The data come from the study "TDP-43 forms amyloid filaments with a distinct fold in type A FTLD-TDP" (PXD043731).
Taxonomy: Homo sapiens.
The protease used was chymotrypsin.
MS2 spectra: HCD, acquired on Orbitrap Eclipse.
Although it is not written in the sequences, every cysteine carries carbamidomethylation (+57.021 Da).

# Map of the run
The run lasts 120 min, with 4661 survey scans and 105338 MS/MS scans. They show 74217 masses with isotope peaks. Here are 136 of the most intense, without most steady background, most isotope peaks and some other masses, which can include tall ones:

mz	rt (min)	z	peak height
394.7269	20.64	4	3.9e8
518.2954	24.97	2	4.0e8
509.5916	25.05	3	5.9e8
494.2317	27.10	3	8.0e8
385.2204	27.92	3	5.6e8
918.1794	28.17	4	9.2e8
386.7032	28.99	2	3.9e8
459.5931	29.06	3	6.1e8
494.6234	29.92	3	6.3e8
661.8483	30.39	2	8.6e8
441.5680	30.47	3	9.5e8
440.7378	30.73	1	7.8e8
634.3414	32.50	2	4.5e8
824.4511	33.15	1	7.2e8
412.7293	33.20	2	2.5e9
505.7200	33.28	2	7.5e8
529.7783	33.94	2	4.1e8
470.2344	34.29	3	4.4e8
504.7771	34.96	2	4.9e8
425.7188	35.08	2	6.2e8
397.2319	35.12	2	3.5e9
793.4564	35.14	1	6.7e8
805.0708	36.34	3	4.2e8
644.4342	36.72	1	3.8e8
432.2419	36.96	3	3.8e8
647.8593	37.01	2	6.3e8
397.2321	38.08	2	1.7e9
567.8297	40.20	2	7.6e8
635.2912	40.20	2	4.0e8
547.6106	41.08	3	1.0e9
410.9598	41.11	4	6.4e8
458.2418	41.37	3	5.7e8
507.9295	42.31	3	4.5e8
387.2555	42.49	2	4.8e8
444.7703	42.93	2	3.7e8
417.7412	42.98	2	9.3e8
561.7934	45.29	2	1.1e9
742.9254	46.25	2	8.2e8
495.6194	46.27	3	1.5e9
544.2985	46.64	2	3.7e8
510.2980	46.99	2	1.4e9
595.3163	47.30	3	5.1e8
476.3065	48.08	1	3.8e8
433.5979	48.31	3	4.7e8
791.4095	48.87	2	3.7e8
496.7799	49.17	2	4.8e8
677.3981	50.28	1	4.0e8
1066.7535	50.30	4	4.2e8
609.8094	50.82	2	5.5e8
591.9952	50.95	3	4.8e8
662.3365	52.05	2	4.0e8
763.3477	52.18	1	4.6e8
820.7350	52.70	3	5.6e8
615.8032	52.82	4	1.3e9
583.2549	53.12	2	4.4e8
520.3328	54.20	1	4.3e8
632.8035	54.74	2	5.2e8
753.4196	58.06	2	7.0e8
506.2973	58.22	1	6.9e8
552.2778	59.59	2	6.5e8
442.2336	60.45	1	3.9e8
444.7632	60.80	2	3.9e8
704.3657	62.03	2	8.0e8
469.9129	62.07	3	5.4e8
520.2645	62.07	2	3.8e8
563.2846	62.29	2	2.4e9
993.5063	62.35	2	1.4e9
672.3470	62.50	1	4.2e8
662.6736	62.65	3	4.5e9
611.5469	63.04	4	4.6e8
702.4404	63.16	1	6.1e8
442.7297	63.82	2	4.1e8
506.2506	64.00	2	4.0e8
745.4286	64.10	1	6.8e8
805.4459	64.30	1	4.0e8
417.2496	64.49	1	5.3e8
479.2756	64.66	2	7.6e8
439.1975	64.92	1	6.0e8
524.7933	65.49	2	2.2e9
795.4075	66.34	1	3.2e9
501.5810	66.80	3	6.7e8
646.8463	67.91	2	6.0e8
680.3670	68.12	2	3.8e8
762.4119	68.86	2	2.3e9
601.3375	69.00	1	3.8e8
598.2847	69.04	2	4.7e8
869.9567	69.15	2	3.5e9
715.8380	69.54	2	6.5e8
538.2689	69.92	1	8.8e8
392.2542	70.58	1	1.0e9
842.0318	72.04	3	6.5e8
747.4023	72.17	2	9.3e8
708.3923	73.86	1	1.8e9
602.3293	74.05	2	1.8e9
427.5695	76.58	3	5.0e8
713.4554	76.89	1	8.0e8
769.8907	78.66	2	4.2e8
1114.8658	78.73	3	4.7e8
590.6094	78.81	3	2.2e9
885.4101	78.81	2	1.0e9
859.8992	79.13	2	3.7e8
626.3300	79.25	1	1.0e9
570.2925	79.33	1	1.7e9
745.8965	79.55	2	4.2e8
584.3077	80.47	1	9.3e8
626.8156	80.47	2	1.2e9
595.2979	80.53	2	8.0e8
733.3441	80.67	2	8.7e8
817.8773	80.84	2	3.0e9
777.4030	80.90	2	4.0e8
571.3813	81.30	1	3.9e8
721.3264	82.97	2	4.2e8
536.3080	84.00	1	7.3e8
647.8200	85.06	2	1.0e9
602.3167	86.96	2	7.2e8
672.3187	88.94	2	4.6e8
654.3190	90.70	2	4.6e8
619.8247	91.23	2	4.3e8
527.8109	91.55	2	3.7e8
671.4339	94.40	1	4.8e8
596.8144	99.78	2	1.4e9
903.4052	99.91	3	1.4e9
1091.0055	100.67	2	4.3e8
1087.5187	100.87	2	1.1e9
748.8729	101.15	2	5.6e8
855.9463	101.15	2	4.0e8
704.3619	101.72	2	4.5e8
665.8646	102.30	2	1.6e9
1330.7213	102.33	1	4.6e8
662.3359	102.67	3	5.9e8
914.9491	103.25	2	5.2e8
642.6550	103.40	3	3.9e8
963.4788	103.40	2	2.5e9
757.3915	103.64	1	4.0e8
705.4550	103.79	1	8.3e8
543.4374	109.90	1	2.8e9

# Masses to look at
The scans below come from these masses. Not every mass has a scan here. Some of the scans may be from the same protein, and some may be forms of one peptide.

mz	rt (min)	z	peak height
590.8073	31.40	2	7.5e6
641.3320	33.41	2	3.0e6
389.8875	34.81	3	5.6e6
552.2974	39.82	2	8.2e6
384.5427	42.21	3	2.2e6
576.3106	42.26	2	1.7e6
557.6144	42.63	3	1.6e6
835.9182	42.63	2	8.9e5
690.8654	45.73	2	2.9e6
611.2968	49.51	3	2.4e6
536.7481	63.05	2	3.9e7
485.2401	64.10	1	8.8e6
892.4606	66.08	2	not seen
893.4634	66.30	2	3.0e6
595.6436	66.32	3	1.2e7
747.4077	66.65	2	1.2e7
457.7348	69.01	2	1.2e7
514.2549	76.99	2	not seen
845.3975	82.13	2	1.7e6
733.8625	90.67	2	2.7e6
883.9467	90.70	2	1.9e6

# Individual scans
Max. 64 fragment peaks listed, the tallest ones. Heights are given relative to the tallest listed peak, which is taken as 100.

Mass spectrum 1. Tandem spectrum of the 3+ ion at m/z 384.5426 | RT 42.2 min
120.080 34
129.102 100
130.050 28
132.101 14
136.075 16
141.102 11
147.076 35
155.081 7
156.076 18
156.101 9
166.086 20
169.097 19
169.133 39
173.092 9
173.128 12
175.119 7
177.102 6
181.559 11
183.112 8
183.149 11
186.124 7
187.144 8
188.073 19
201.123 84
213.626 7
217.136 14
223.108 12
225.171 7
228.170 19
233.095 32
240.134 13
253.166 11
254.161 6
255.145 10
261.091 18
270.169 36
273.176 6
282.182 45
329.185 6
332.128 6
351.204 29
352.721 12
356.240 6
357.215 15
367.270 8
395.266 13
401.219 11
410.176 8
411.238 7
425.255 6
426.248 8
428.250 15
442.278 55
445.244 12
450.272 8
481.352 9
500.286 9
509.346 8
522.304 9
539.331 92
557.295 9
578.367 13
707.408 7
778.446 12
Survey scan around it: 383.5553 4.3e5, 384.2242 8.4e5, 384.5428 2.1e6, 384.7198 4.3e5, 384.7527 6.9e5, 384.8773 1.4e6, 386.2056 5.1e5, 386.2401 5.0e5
Assignment: LMEAEKVKGF
Est. probability: 90%
From: Solute carrier family 12 member 5 (SLC12A5, Q9H2X9) (or a close relative)
Fragment matches: 166.086 = y1 | 223.108 = y2 | 351.204 = y3 | 450.272 = y4 | 578.367 = y5 | 707.408 = y6 | 778.446 = y7 | 445.244 = y8-18(2+) | 217.136 = a2 | 120.080 = imm F

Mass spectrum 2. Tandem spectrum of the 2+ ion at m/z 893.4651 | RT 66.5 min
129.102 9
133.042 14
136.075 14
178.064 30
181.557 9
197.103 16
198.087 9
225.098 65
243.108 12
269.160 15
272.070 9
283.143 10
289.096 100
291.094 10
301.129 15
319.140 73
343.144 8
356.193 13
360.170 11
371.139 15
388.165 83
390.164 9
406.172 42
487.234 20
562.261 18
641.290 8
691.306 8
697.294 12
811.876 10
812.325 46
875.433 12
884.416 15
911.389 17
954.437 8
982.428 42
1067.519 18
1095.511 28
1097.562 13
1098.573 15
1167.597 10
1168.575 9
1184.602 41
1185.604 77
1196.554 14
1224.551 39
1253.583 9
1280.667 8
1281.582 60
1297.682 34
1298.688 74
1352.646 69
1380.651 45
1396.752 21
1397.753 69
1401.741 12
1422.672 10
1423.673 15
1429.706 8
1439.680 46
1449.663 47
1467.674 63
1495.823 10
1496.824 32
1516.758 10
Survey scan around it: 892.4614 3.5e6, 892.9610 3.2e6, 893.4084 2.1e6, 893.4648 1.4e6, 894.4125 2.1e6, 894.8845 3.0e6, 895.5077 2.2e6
Assignment: CQVVISSNLRDGVSHL with an M+2 precursor
Est. probability: 90%
From: Solute carrier family 12 member 5 (SLC12A5, Q9H2X9)
Fragment matches: 269.160 = y2 | 356.193 = y3 | 1097.562 = y10 | 1184.602 = y11 | 1297.682 = y12 | 1396.752 = y13 | 1495.823 = y14 | 289.096 = b2 | 388.165 = b3 | 487.234 = b4 | 1280.667 = y12-17 | 272.070 = b2-17 | 371.139 = b3-17 | 133.042 = a1 | 360.170 = a3 | 1098.573 = y10 13C | 1185.604 = y11 13C | 1298.688 = y12 13C | 1397.753 = y13 13C | 1496.824 = y14 13C

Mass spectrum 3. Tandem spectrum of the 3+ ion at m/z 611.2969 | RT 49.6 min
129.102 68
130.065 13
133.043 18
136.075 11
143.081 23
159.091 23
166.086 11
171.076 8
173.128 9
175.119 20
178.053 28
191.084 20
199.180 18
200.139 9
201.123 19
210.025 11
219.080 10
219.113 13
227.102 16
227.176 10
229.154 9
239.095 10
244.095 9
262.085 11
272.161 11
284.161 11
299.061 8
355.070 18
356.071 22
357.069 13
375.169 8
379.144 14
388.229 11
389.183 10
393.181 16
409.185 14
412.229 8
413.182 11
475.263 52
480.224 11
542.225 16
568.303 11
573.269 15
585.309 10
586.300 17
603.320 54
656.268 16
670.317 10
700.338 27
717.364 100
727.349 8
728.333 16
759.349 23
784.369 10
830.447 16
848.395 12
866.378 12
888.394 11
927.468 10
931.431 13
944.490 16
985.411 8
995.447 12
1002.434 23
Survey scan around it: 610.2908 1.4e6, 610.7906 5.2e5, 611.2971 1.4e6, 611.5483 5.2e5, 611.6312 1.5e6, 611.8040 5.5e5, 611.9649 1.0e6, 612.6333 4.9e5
Assignment: SMKPEWENLNQSNVR
Est. probability: 99%
From: Solute carrier family 12 member 5 (SLC12A5, Q9H2X9)
Fragment matches: 175.119 = y1 | 388.229 = y3 | 475.263 = y4 | 603.320 = y5 | 717.364 = y6 | 830.447 = y7 | 944.490 = y8 | 219.080 = b2 | 573.269 = b5 | 759.349 = b6 | 888.394 = b7 | 1002.434 = b8 | 585.309 = y5-18 | 586.300 = y5-17 | 700.338 = y6-17 | 927.468 = y8-17 | 985.411 = b8-17 | 191.084 = a2 | 227.102 = PE internal | 244.095 = EN internal | 413.182 = PEW internal | 542.225 = PEWE internal | 656.268 = PEWEN internal | 159.091 = imm W

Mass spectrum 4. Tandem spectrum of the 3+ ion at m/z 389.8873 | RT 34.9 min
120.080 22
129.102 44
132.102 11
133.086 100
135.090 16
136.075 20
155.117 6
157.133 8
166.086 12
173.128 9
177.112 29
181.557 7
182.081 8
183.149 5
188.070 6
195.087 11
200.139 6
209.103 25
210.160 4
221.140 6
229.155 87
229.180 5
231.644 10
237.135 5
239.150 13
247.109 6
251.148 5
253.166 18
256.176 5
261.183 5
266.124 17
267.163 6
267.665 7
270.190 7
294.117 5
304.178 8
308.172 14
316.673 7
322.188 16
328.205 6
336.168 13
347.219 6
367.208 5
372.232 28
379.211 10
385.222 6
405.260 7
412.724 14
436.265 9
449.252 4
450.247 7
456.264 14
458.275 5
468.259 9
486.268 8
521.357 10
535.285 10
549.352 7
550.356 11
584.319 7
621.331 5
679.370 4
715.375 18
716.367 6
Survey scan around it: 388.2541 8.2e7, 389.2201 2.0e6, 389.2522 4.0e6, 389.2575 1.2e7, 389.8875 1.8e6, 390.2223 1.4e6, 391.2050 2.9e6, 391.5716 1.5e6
Assignment: VRETTAGHLAL
Est. probability: 90%
From: Solute carrier family 12 member 5 (SLC12A5, Q9H2X9)
Fragment matches: 132.102 = y1 | 256.176 = b2 | 385.222 = b3 | 486.268 = b4 | 715.375 = b7 | 239.150 = b2-17 | 120.080 = b2-17(2+) | 367.208 = b3-18 | 468.259 = b4-18 | 458.275 = a4

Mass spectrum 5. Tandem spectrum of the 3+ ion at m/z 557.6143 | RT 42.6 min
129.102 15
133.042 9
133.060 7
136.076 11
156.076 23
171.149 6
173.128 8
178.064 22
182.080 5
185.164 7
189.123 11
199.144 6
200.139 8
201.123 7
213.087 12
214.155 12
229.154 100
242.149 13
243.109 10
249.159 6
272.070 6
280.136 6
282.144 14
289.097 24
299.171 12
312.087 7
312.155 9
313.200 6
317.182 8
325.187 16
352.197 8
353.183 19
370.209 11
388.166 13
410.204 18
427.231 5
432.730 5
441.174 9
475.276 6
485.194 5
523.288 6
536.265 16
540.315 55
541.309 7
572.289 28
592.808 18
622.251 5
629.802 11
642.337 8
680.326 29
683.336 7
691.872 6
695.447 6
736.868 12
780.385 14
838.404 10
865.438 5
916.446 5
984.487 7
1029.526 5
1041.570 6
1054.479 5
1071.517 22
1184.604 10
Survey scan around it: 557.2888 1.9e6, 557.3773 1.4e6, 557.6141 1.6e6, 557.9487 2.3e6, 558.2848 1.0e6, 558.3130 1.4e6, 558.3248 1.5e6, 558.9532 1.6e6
Assignment: CQVVISSNLRDGVSH
Est. probability: 99%
From: Solute carrier family 12 member 5 (SLC12A5, Q9H2X9)
Fragment matches: 156.076 = y1 | 243.109 = y2 | 984.487 = y9 | 1071.517 = y10 | 536.265 = y10(2+) | 1184.604 = y11 | 592.808 = y11(2+) | 642.337 = y12(2+) | 691.872 = y13(2+) | 289.097 = b2 | 388.166 = b3 | 1054.479 = y10-17 | 272.070 = b2-17 | 133.042 = a1

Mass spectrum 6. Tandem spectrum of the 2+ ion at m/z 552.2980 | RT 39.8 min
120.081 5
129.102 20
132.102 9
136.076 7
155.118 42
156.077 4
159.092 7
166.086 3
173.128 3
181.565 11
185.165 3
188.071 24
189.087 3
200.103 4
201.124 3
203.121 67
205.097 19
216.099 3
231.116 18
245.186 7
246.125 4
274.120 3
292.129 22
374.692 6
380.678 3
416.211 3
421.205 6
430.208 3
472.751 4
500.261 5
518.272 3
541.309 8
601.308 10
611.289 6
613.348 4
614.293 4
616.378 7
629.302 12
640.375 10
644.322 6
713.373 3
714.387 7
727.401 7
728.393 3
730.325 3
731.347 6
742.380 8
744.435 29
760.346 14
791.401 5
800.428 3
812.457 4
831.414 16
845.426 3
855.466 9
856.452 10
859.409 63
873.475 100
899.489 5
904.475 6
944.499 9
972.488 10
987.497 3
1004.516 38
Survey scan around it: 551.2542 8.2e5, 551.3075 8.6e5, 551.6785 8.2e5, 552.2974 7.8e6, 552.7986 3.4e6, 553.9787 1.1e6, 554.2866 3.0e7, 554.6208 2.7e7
Assignment: VMEQRSQIL
Est. probability: 99%
From: Solute carrier family 12 member 5 (SLC12A5, Q9H2X9)
Fragment matches: 132.102 = y1 | 245.186 = y2 | 616.378 = y5 | 744.435 = y6 | 873.475 = y7 | 1004.516 = y8 | 231.116 = b2 | 644.322 = b5 | 731.347 = b6 | 859.409 = b7 | 430.208 = b7(2+) | 972.488 = b8 | 727.401 = y6-17 | 855.466 = y7-18 | 856.452 = y7-17 | 987.497 = y8-17 | 421.205 = b7-18(2+) | 203.121 = a2 | 831.414 = a7 | 944.499 = a8 | 216.099 = SQ internal | 500.261 = QRSQ internal

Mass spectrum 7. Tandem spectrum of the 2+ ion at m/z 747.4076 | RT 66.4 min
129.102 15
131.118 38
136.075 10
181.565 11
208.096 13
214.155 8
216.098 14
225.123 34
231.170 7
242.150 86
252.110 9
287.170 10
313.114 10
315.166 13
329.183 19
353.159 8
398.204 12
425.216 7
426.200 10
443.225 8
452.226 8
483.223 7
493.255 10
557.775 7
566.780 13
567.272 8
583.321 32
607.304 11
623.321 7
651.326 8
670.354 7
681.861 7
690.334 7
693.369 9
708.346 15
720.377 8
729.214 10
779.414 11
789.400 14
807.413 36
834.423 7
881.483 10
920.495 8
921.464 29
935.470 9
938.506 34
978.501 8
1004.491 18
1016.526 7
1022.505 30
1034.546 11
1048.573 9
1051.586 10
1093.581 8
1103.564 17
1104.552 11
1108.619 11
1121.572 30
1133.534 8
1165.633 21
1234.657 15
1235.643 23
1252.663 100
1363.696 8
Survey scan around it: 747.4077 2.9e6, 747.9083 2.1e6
Assignment: IQSGGLGGLQHNTVL
Est. probability: 99%
From: Solute carrier family 12 member 5 (SLC12A5, Q9H2X9)
Fragment matches: 231.170 = y2 | 583.321 = y5 | 881.483 = y8 | 938.506 = y9 | 1051.586 = y10 | 1108.619 = y11 | 1165.633 = y12 | 1252.663 = y13 | 242.150 = b2 | 329.183 = b3 | 443.225 = b5 | 670.354 = b8 | 681.861 = b14(2+) | 693.369 = y6-18 | 920.495 = y9-18 | 1234.657 = y13-18 | 1235.643 = y13-17 | 1363.696 = y14-17 | 225.123 = b2-17 | 425.216 = b5-18 | 426.200 = b5-17 | 623.321 = b13-18(2+) | 214.155 = a2 | 216.098 = QS internal | 252.110 = HN internal | 315.166 = NTV internal | 353.159 = HNT internal | 452.226 = HNTV internal | 493.255 = LQHN internal

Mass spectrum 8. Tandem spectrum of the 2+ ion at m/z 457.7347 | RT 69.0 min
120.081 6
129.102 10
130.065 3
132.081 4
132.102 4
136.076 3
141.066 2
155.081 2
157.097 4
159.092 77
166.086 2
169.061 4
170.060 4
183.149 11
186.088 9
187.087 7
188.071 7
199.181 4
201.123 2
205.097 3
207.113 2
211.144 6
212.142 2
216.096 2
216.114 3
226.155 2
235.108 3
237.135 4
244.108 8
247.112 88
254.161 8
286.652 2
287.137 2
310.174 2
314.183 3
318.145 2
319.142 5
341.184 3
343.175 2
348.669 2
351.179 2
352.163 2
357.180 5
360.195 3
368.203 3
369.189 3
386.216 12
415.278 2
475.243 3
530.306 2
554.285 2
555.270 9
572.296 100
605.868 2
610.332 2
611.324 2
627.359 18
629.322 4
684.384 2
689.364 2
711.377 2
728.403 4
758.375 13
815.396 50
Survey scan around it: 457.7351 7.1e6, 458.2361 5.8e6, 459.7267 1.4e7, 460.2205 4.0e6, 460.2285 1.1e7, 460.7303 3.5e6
Assignment: VGWPRNW
Est. probability: 99%
From: Solute carrier family 12 member 5 (SLC12A5, Q9H2X9)
Fragment matches: 205.097 = y1 | 319.142 = y2 | 475.243 = y3 | 572.296 = y4 | 286.652 = y4(2+) | 758.375 = y5 | 815.396 = y6 | 157.097 = b2 | 343.175 = b3 | 187.087 = y1-18 | 554.285 = y4-18 | 555.270 = y4-17 | 129.102 = a2 | 216.114 = GW-28 internal | 244.108 = GW internal | 254.161 = PR internal | 368.203 = PRN internal | 159.092 = imm W

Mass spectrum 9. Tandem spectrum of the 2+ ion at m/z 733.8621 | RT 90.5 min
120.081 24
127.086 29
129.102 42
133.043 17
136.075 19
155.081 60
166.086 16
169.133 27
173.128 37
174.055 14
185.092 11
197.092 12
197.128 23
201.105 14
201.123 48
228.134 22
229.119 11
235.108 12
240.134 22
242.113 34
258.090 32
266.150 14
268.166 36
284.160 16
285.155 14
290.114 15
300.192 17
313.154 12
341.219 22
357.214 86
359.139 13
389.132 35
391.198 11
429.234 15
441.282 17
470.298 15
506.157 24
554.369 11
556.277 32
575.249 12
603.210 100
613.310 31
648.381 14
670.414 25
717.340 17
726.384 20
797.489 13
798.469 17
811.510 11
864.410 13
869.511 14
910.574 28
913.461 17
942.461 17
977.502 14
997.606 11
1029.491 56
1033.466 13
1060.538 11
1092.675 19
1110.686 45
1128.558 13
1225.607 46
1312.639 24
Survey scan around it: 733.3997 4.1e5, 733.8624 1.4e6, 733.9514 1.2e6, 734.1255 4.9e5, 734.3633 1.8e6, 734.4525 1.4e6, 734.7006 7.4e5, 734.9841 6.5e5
Assignment: GPSPVSSEGIKDFF
Est. probability: 99%
From: Solute carrier family 12 member 5 (SLC12A5, Q9H2X9)
Fragment matches: 166.086 = y1 | 313.154 = y2 | 556.277 = y4 | 726.384 = y6 | 942.461 = y8 | 1029.491 = y9 | 1128.558 = y10 | 1225.607 = y11 | 613.310 = y11(2+) | 1312.639 = y12 | 155.081 = b2 | 242.113 = b3 | 127.086 = a2 | 266.150 = SPV-18 internal | 284.160 = SPV internal | 357.214 = IKD internal | 391.198 = KDF internal | 120.081 = imm F

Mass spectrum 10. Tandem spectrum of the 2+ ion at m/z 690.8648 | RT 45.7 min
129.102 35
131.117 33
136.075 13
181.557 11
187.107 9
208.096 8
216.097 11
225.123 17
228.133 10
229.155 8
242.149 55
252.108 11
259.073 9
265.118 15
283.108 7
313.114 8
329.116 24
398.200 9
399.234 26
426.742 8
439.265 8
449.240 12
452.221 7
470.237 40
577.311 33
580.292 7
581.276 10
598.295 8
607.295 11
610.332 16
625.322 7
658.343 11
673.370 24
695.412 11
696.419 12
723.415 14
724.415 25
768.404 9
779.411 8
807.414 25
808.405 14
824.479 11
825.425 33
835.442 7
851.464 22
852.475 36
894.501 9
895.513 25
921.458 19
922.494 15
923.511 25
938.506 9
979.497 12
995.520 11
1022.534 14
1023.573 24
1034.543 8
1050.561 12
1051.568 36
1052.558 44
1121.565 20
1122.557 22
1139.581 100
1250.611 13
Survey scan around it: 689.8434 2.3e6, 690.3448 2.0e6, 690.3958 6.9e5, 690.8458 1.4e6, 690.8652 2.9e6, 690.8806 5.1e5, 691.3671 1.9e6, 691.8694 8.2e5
Relative to scan 7, this peptide measures about 113.09 Da lighter. Recurring here: scan 7's b2. Shifted by that mass: scan 7's y5 to 470.237 (y4 here), y8 to 768.404 (y7 here), y9 to 825.425 (y8 here), y10 to 938.506 (y9 here), y11 to 995.520 (y10 here).
Assignment: IQSGGLGGLQHNTV
Est. probability: 99%
From: Solute carrier family 12 member 5 (SLC12A5, Q9H2X9)
Fragment matches: 470.237 = y4 | 598.295 = y5 | 768.404 = y7 | 825.425 = y8 | 938.506 = y9 | 995.520 = y10 | 1052.558 = y11 | 1139.581 = y12 | 242.149 = b2 | 452.221 = y4-18 | 580.292 = y5-18 | 581.276 = y5-17 | 807.414 = y8-18 | 808.405 = y8-17 | 1034.543 = y11-18 | 1121.565 = y12-18 | 1122.557 = y12-17 | 1250.611 = y13-17 | 625.322 = y13-18(2+) | 225.123 = b2-17 | 228.133 = GGL internal

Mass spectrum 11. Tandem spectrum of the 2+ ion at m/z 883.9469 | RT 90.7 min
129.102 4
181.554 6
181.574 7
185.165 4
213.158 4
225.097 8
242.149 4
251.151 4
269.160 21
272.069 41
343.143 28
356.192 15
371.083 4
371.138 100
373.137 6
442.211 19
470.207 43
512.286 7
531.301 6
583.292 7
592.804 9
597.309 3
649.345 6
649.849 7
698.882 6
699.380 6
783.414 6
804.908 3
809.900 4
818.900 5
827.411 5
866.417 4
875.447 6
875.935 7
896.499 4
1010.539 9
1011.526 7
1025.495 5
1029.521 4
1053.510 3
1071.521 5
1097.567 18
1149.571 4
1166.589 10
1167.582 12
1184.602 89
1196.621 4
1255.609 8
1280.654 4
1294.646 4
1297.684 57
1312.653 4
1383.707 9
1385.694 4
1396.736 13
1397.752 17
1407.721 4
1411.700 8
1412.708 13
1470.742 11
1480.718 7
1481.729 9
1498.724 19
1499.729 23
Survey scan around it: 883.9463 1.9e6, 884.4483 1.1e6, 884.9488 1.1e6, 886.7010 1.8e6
Assignment: CQ[Ammonia-loss]VVISSNLRDGVSHL
Est. probability: 75%
From: Solute carrier family 12 member 5 (SLC12A5, Q9H2X9), if the peptide is right
Fragment matches: 269.160 = y2 | 356.192 = y3 | 512.286 = y5 | 783.414 = y7 | 896.499 = y8 | 1010.539 = y9 | 1097.567 = y10 | 1184.602 = y11 | 592.804 = y11(2+) | 1297.684 = y12 | 649.345 = y12(2+) | 698.882 = y13(2+) | 272.069 = b2 | 371.138 = b3 | 470.207 = b4 | 583.292 = b5 | 1255.609 = b11 | 1411.700 = b13 | 1498.724 = b14 | 251.151 = y2-18 | 1166.589 = y11-18 | 1167.582 = y11-17 | 1280.654 = y12-17 | 1480.718 = b14-18 | 343.143 = a3 | 442.211 = a4 | 1383.707 = a13 | 1470.742 = a14 | 185.165 = VI-28 internal | 213.158 = VI internal | 225.097 = SH internal | 649.849 = y12(2+) 13C | 699.380 = y13(2+) 13C | 1412.708 = b13 13C | 1481.729 = b14-18 13C | 1499.729 = b14 13C

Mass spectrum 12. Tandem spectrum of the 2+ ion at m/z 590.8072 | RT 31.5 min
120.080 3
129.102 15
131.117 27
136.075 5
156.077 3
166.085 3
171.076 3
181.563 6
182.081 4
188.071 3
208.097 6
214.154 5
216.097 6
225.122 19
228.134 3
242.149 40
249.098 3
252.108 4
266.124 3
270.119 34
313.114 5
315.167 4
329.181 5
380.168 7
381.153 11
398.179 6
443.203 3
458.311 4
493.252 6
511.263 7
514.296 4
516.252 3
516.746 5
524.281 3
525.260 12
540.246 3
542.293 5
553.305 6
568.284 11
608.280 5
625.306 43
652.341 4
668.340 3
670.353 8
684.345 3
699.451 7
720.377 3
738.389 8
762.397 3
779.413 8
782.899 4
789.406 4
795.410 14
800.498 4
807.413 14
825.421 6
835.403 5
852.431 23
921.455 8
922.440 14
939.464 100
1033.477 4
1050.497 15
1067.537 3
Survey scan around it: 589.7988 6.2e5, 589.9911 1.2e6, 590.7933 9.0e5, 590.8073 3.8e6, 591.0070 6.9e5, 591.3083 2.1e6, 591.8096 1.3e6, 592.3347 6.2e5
Compared with scan 10, this peptide measures about 200.12 Da lighter. Recurring here: scan 10's b2. Moved by the same mass: scan 10's y4 to 270.119 (y2 here), y5 to 398.179 (y3 here), y7 to 568.284 (y5 here), y8 to 625.306 (y6 here), y9 to 738.389 (y7 here).
Assignment: IQSGGLGGLQHN
Est. probability: 99%
From: Solute carrier family 12 member 5 (SLC12A5, Q9H2X9)
Fragment matches: 270.119 = y2 | 398.179 = y3 | 511.263 = y4 | 568.284 = y5 | 625.306 = y6 | 738.389 = y7 | 795.410 = y8 | 852.431 = y9 | 939.464 = y10 | 242.149 = b2 | 329.181 = b3 | 670.353 = b8 | 252.108 = y2-18 | 380.168 = y3-18 | 381.153 = y3-17 | 493.252 = y4-18 | 608.280 = y6-17 | 835.403 = y9-17 | 921.455 = y10-18 | 922.440 = y10-17 | 1050.497 = y11-17 | 525.260 = y11-18(2+) | 225.122 = b2-17 | 652.341 = b8-18 | 214.154 = a2 | 216.097 = QS internal | 228.134 = GGL internal | 266.124 = QH internal | 315.167 = SGGL internal

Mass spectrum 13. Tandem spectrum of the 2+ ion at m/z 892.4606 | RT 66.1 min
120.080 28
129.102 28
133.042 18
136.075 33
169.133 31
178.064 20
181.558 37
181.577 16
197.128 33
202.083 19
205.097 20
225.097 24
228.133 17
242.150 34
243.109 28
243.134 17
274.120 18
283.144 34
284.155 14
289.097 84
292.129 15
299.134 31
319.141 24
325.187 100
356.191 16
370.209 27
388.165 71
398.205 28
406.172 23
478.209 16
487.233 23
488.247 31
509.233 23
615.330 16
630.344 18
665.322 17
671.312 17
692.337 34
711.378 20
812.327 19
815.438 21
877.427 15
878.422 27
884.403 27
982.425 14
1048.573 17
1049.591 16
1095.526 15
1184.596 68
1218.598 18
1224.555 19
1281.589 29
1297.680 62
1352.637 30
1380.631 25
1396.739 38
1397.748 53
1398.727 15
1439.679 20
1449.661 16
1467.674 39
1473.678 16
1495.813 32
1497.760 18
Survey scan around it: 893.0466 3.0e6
Relative to scan 5, this peptide measures about 113.09 Da heavier. The peaks in common include that scan's b2 and b3. Moved by the same mass: that scan's y2 to 356.191 (y3 here), y10 to 1184.596 (y11 here), y11 to 1297.680 (y12 here).
Assignment: CQVVISSNLRDGVSHL
Est. probability: 90%
From: Solute carrier family 12 member 5 (SLC12A5, Q9H2X9)
Fragment matches: 356.191 = y3 | 1184.596 = y11 | 1297.680 = y12 | 1396.739 = y13 | 1495.813 = y14 | 289.097 = b2 | 388.165 = b3 | 487.233 = b4 | 665.322 = b12(2+) | 1497.760 = b14-18 | 133.042 = a1 | 1397.748 = y13 13C

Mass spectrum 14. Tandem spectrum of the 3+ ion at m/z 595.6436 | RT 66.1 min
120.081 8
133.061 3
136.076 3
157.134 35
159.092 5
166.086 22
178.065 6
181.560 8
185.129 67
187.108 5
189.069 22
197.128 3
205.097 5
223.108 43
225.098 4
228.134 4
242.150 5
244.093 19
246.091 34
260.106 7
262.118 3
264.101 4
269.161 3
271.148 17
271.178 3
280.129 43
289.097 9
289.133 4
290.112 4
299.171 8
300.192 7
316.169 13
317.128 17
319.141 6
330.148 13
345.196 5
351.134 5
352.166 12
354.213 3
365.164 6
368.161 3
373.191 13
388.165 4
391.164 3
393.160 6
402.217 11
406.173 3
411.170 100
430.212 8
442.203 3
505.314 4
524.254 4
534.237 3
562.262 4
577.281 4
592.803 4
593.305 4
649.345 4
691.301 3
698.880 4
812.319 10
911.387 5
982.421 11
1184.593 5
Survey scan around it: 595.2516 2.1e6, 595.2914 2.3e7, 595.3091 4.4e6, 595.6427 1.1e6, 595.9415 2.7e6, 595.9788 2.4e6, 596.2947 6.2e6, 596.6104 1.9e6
Assignment: CQVVISSNLRDGVSHL with an M+1 precursor
Est. probability: 85%
From: Solute carrier family 12 member 5 (SLC12A5, Q9H2X9)
Fragment matches: 269.161 = y2 | 228.134 = y4(2+) | 1184.593 = y11 | 592.803 = y11(2+) | 649.345 = y12(2+) | 698.880 = y13(2+) | 289.097 = b2 | 388.165 = b3 | 593.305 = y11(2+) 13C

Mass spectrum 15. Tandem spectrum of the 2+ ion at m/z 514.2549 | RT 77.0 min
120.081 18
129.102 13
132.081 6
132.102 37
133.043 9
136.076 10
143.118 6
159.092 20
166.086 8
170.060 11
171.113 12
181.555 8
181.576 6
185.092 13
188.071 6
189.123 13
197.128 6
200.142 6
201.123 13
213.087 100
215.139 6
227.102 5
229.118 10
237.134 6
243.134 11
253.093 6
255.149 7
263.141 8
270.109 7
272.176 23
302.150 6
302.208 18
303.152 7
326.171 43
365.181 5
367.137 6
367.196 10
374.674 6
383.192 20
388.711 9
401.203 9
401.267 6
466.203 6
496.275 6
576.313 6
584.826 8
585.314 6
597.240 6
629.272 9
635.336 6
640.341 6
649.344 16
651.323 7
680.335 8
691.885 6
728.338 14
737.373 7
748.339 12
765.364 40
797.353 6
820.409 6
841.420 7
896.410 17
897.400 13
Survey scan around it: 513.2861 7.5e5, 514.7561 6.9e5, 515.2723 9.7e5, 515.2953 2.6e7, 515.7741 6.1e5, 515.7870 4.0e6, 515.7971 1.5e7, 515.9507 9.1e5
Assignment: WIVHDGGML
Est. probability: 99%
From: Solute carrier family 12 member 5 (SLC12A5, Q9H2X9) (or a close relative)
Fragment matches: 132.102 = y1 | 263.141 = y2 | 629.272 = y6 | 728.338 = y7 | 841.420 = y8 | 651.323 = b5 | 326.171 = b5(2+) | 765.364 = b7 | 383.192 = b7(2+) | 896.410 = b8 | 272.176 = a2 | 737.373 = a7 | 367.137 = HDGG internal | 159.092 = imm W

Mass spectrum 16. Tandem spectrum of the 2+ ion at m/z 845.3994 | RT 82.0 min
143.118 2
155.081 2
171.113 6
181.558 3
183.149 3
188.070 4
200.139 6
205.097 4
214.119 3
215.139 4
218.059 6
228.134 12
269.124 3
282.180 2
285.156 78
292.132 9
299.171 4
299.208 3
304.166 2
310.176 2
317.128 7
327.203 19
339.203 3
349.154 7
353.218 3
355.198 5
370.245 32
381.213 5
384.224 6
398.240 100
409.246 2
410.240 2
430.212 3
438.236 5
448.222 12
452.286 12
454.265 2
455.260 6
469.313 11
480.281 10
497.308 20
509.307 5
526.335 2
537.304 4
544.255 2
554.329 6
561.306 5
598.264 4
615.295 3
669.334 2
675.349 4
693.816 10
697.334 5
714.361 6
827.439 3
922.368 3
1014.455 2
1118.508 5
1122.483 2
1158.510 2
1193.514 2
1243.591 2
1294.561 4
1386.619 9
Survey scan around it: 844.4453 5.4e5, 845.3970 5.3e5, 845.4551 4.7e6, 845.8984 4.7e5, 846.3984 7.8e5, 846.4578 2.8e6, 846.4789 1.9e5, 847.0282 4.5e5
Assignment: PGNPERFSEGSIDVW
Est. probability: 80%
From: Solute carrier family 12 member 5 (SLC12A5, Q9H2X9), if the peptide is right
Fragment matches: 205.097 = y1 | 304.166 = y2 | 155.081 = b2 | 269.124 = b3 | 1014.455 = b9 | 1158.510 = b11 | 1386.619 = b13 | 693.816 = b13(2+) | 349.154 = b4-17

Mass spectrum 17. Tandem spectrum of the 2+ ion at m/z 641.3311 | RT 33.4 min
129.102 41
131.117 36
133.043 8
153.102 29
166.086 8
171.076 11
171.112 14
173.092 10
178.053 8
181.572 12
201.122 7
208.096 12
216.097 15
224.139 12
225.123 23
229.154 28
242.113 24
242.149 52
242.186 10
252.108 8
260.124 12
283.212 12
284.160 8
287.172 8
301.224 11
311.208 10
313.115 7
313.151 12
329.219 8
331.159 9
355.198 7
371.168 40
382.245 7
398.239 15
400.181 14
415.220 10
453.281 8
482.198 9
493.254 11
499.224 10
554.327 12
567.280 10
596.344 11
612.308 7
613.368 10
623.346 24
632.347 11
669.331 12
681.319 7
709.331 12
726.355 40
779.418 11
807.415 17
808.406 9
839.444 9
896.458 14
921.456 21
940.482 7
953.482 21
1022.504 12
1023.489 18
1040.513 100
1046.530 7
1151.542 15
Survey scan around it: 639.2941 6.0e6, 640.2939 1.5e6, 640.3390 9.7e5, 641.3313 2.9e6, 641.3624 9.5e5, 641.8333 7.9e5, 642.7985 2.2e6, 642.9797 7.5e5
Compared with scan 10, this peptide measures about 99.07 Da lighter. The peaks in common include scan 10's b2. Moved by the same mass: scan 10's y4 to 371.168 (y3 here), y5 to 499.224 (y4 here), y7 to 669.331 (y6 here), y8 to 726.355 (y7 here), y9 to 839.444 (y8 here).
Assignment: IQSGGLGGLQHNT
Est. probability: 99%
From: Solute carrier family 12 member 5 (SLC12A5, Q9H2X9)
Fragment matches: 371.168 = y3 | 499.224 = y4 | 612.308 = y5 | 669.331 = y6 | 726.355 = y7 | 839.444 = y8 | 896.458 = y9 | 953.482 = y10 | 1040.513 = y11 | 242.149 = b2 | 216.097 = y2-18 | 482.198 = y4-17 | 709.331 = y7-17 | 1022.504 = y11-18 | 1023.489 = y11-17 | 1151.542 = y12-17 | 224.139 = b2-18 | 225.123 = b2-17 | 171.112 = GL internal | 252.108 = HN internal | 493.254 = LQHN internal

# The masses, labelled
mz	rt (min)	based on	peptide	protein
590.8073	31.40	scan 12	IQSGGLGGLQHN	SLC12A5
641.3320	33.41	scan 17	IQSGGLGGLQHNT	SLC12A5
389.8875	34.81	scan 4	VRETTAGHLAL	SLC12A5
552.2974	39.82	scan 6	VMEQRSQIL	SLC12A5
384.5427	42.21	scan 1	LMEAEKVKGF	SLC12A5 (or a close relative)
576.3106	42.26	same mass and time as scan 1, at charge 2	LMEAEKVKGF	SLC12A5 (or a close relative)
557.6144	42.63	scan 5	CQVVISSNLRDGVSH	SLC12A5
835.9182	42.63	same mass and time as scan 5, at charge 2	CQVVISSNLRDGVSH	SLC12A5
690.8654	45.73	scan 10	IQSGGLGGLQHNTV	SLC12A5
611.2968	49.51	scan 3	SMKPEWENLNQSNVR	SLC12A5
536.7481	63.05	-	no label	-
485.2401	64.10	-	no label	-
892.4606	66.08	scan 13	CQVVISSNLRDGVSHL	SLC12A5
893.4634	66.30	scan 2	CQVVISSNLRDGVSHL with an M+2 precursor	SLC12A5
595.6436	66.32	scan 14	CQVVISSNLRDGVSHL with an M+1 precursor	SLC12A5
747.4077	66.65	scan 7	IQSGGLGGLQHNTVL	SLC12A5
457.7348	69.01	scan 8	VGWPRNW	SLC12A5
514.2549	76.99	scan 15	WIVHDGGML	SLC12A5 (or a close relative)
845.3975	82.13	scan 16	PGNPERFSEGSIDVW (uncertain)	SLC12A5, if the peptide is right
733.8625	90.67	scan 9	GPSPVSSEGIKDFF	SLC12A5
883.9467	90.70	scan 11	CQ[Ammonia-loss]VVISSNLRDGVSHL (uncertain)	SLC12A5, if the peptide is right

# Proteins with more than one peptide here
- Scans 1, 2, 3, 4, 5, 6, 7, 8, 9, 10, 12, 13, 14, 15 and 17: 13 peptides of Solute carrier family 12 member 5 (SLC12A5, Q9H2X9). These scans cover residues 755-802, 818-828, 853-861, 931-939 and 1043-1071 of its 1139 residues. 2 of the peptides could also come from a close relative. Scans 11 and 16 may belong here too.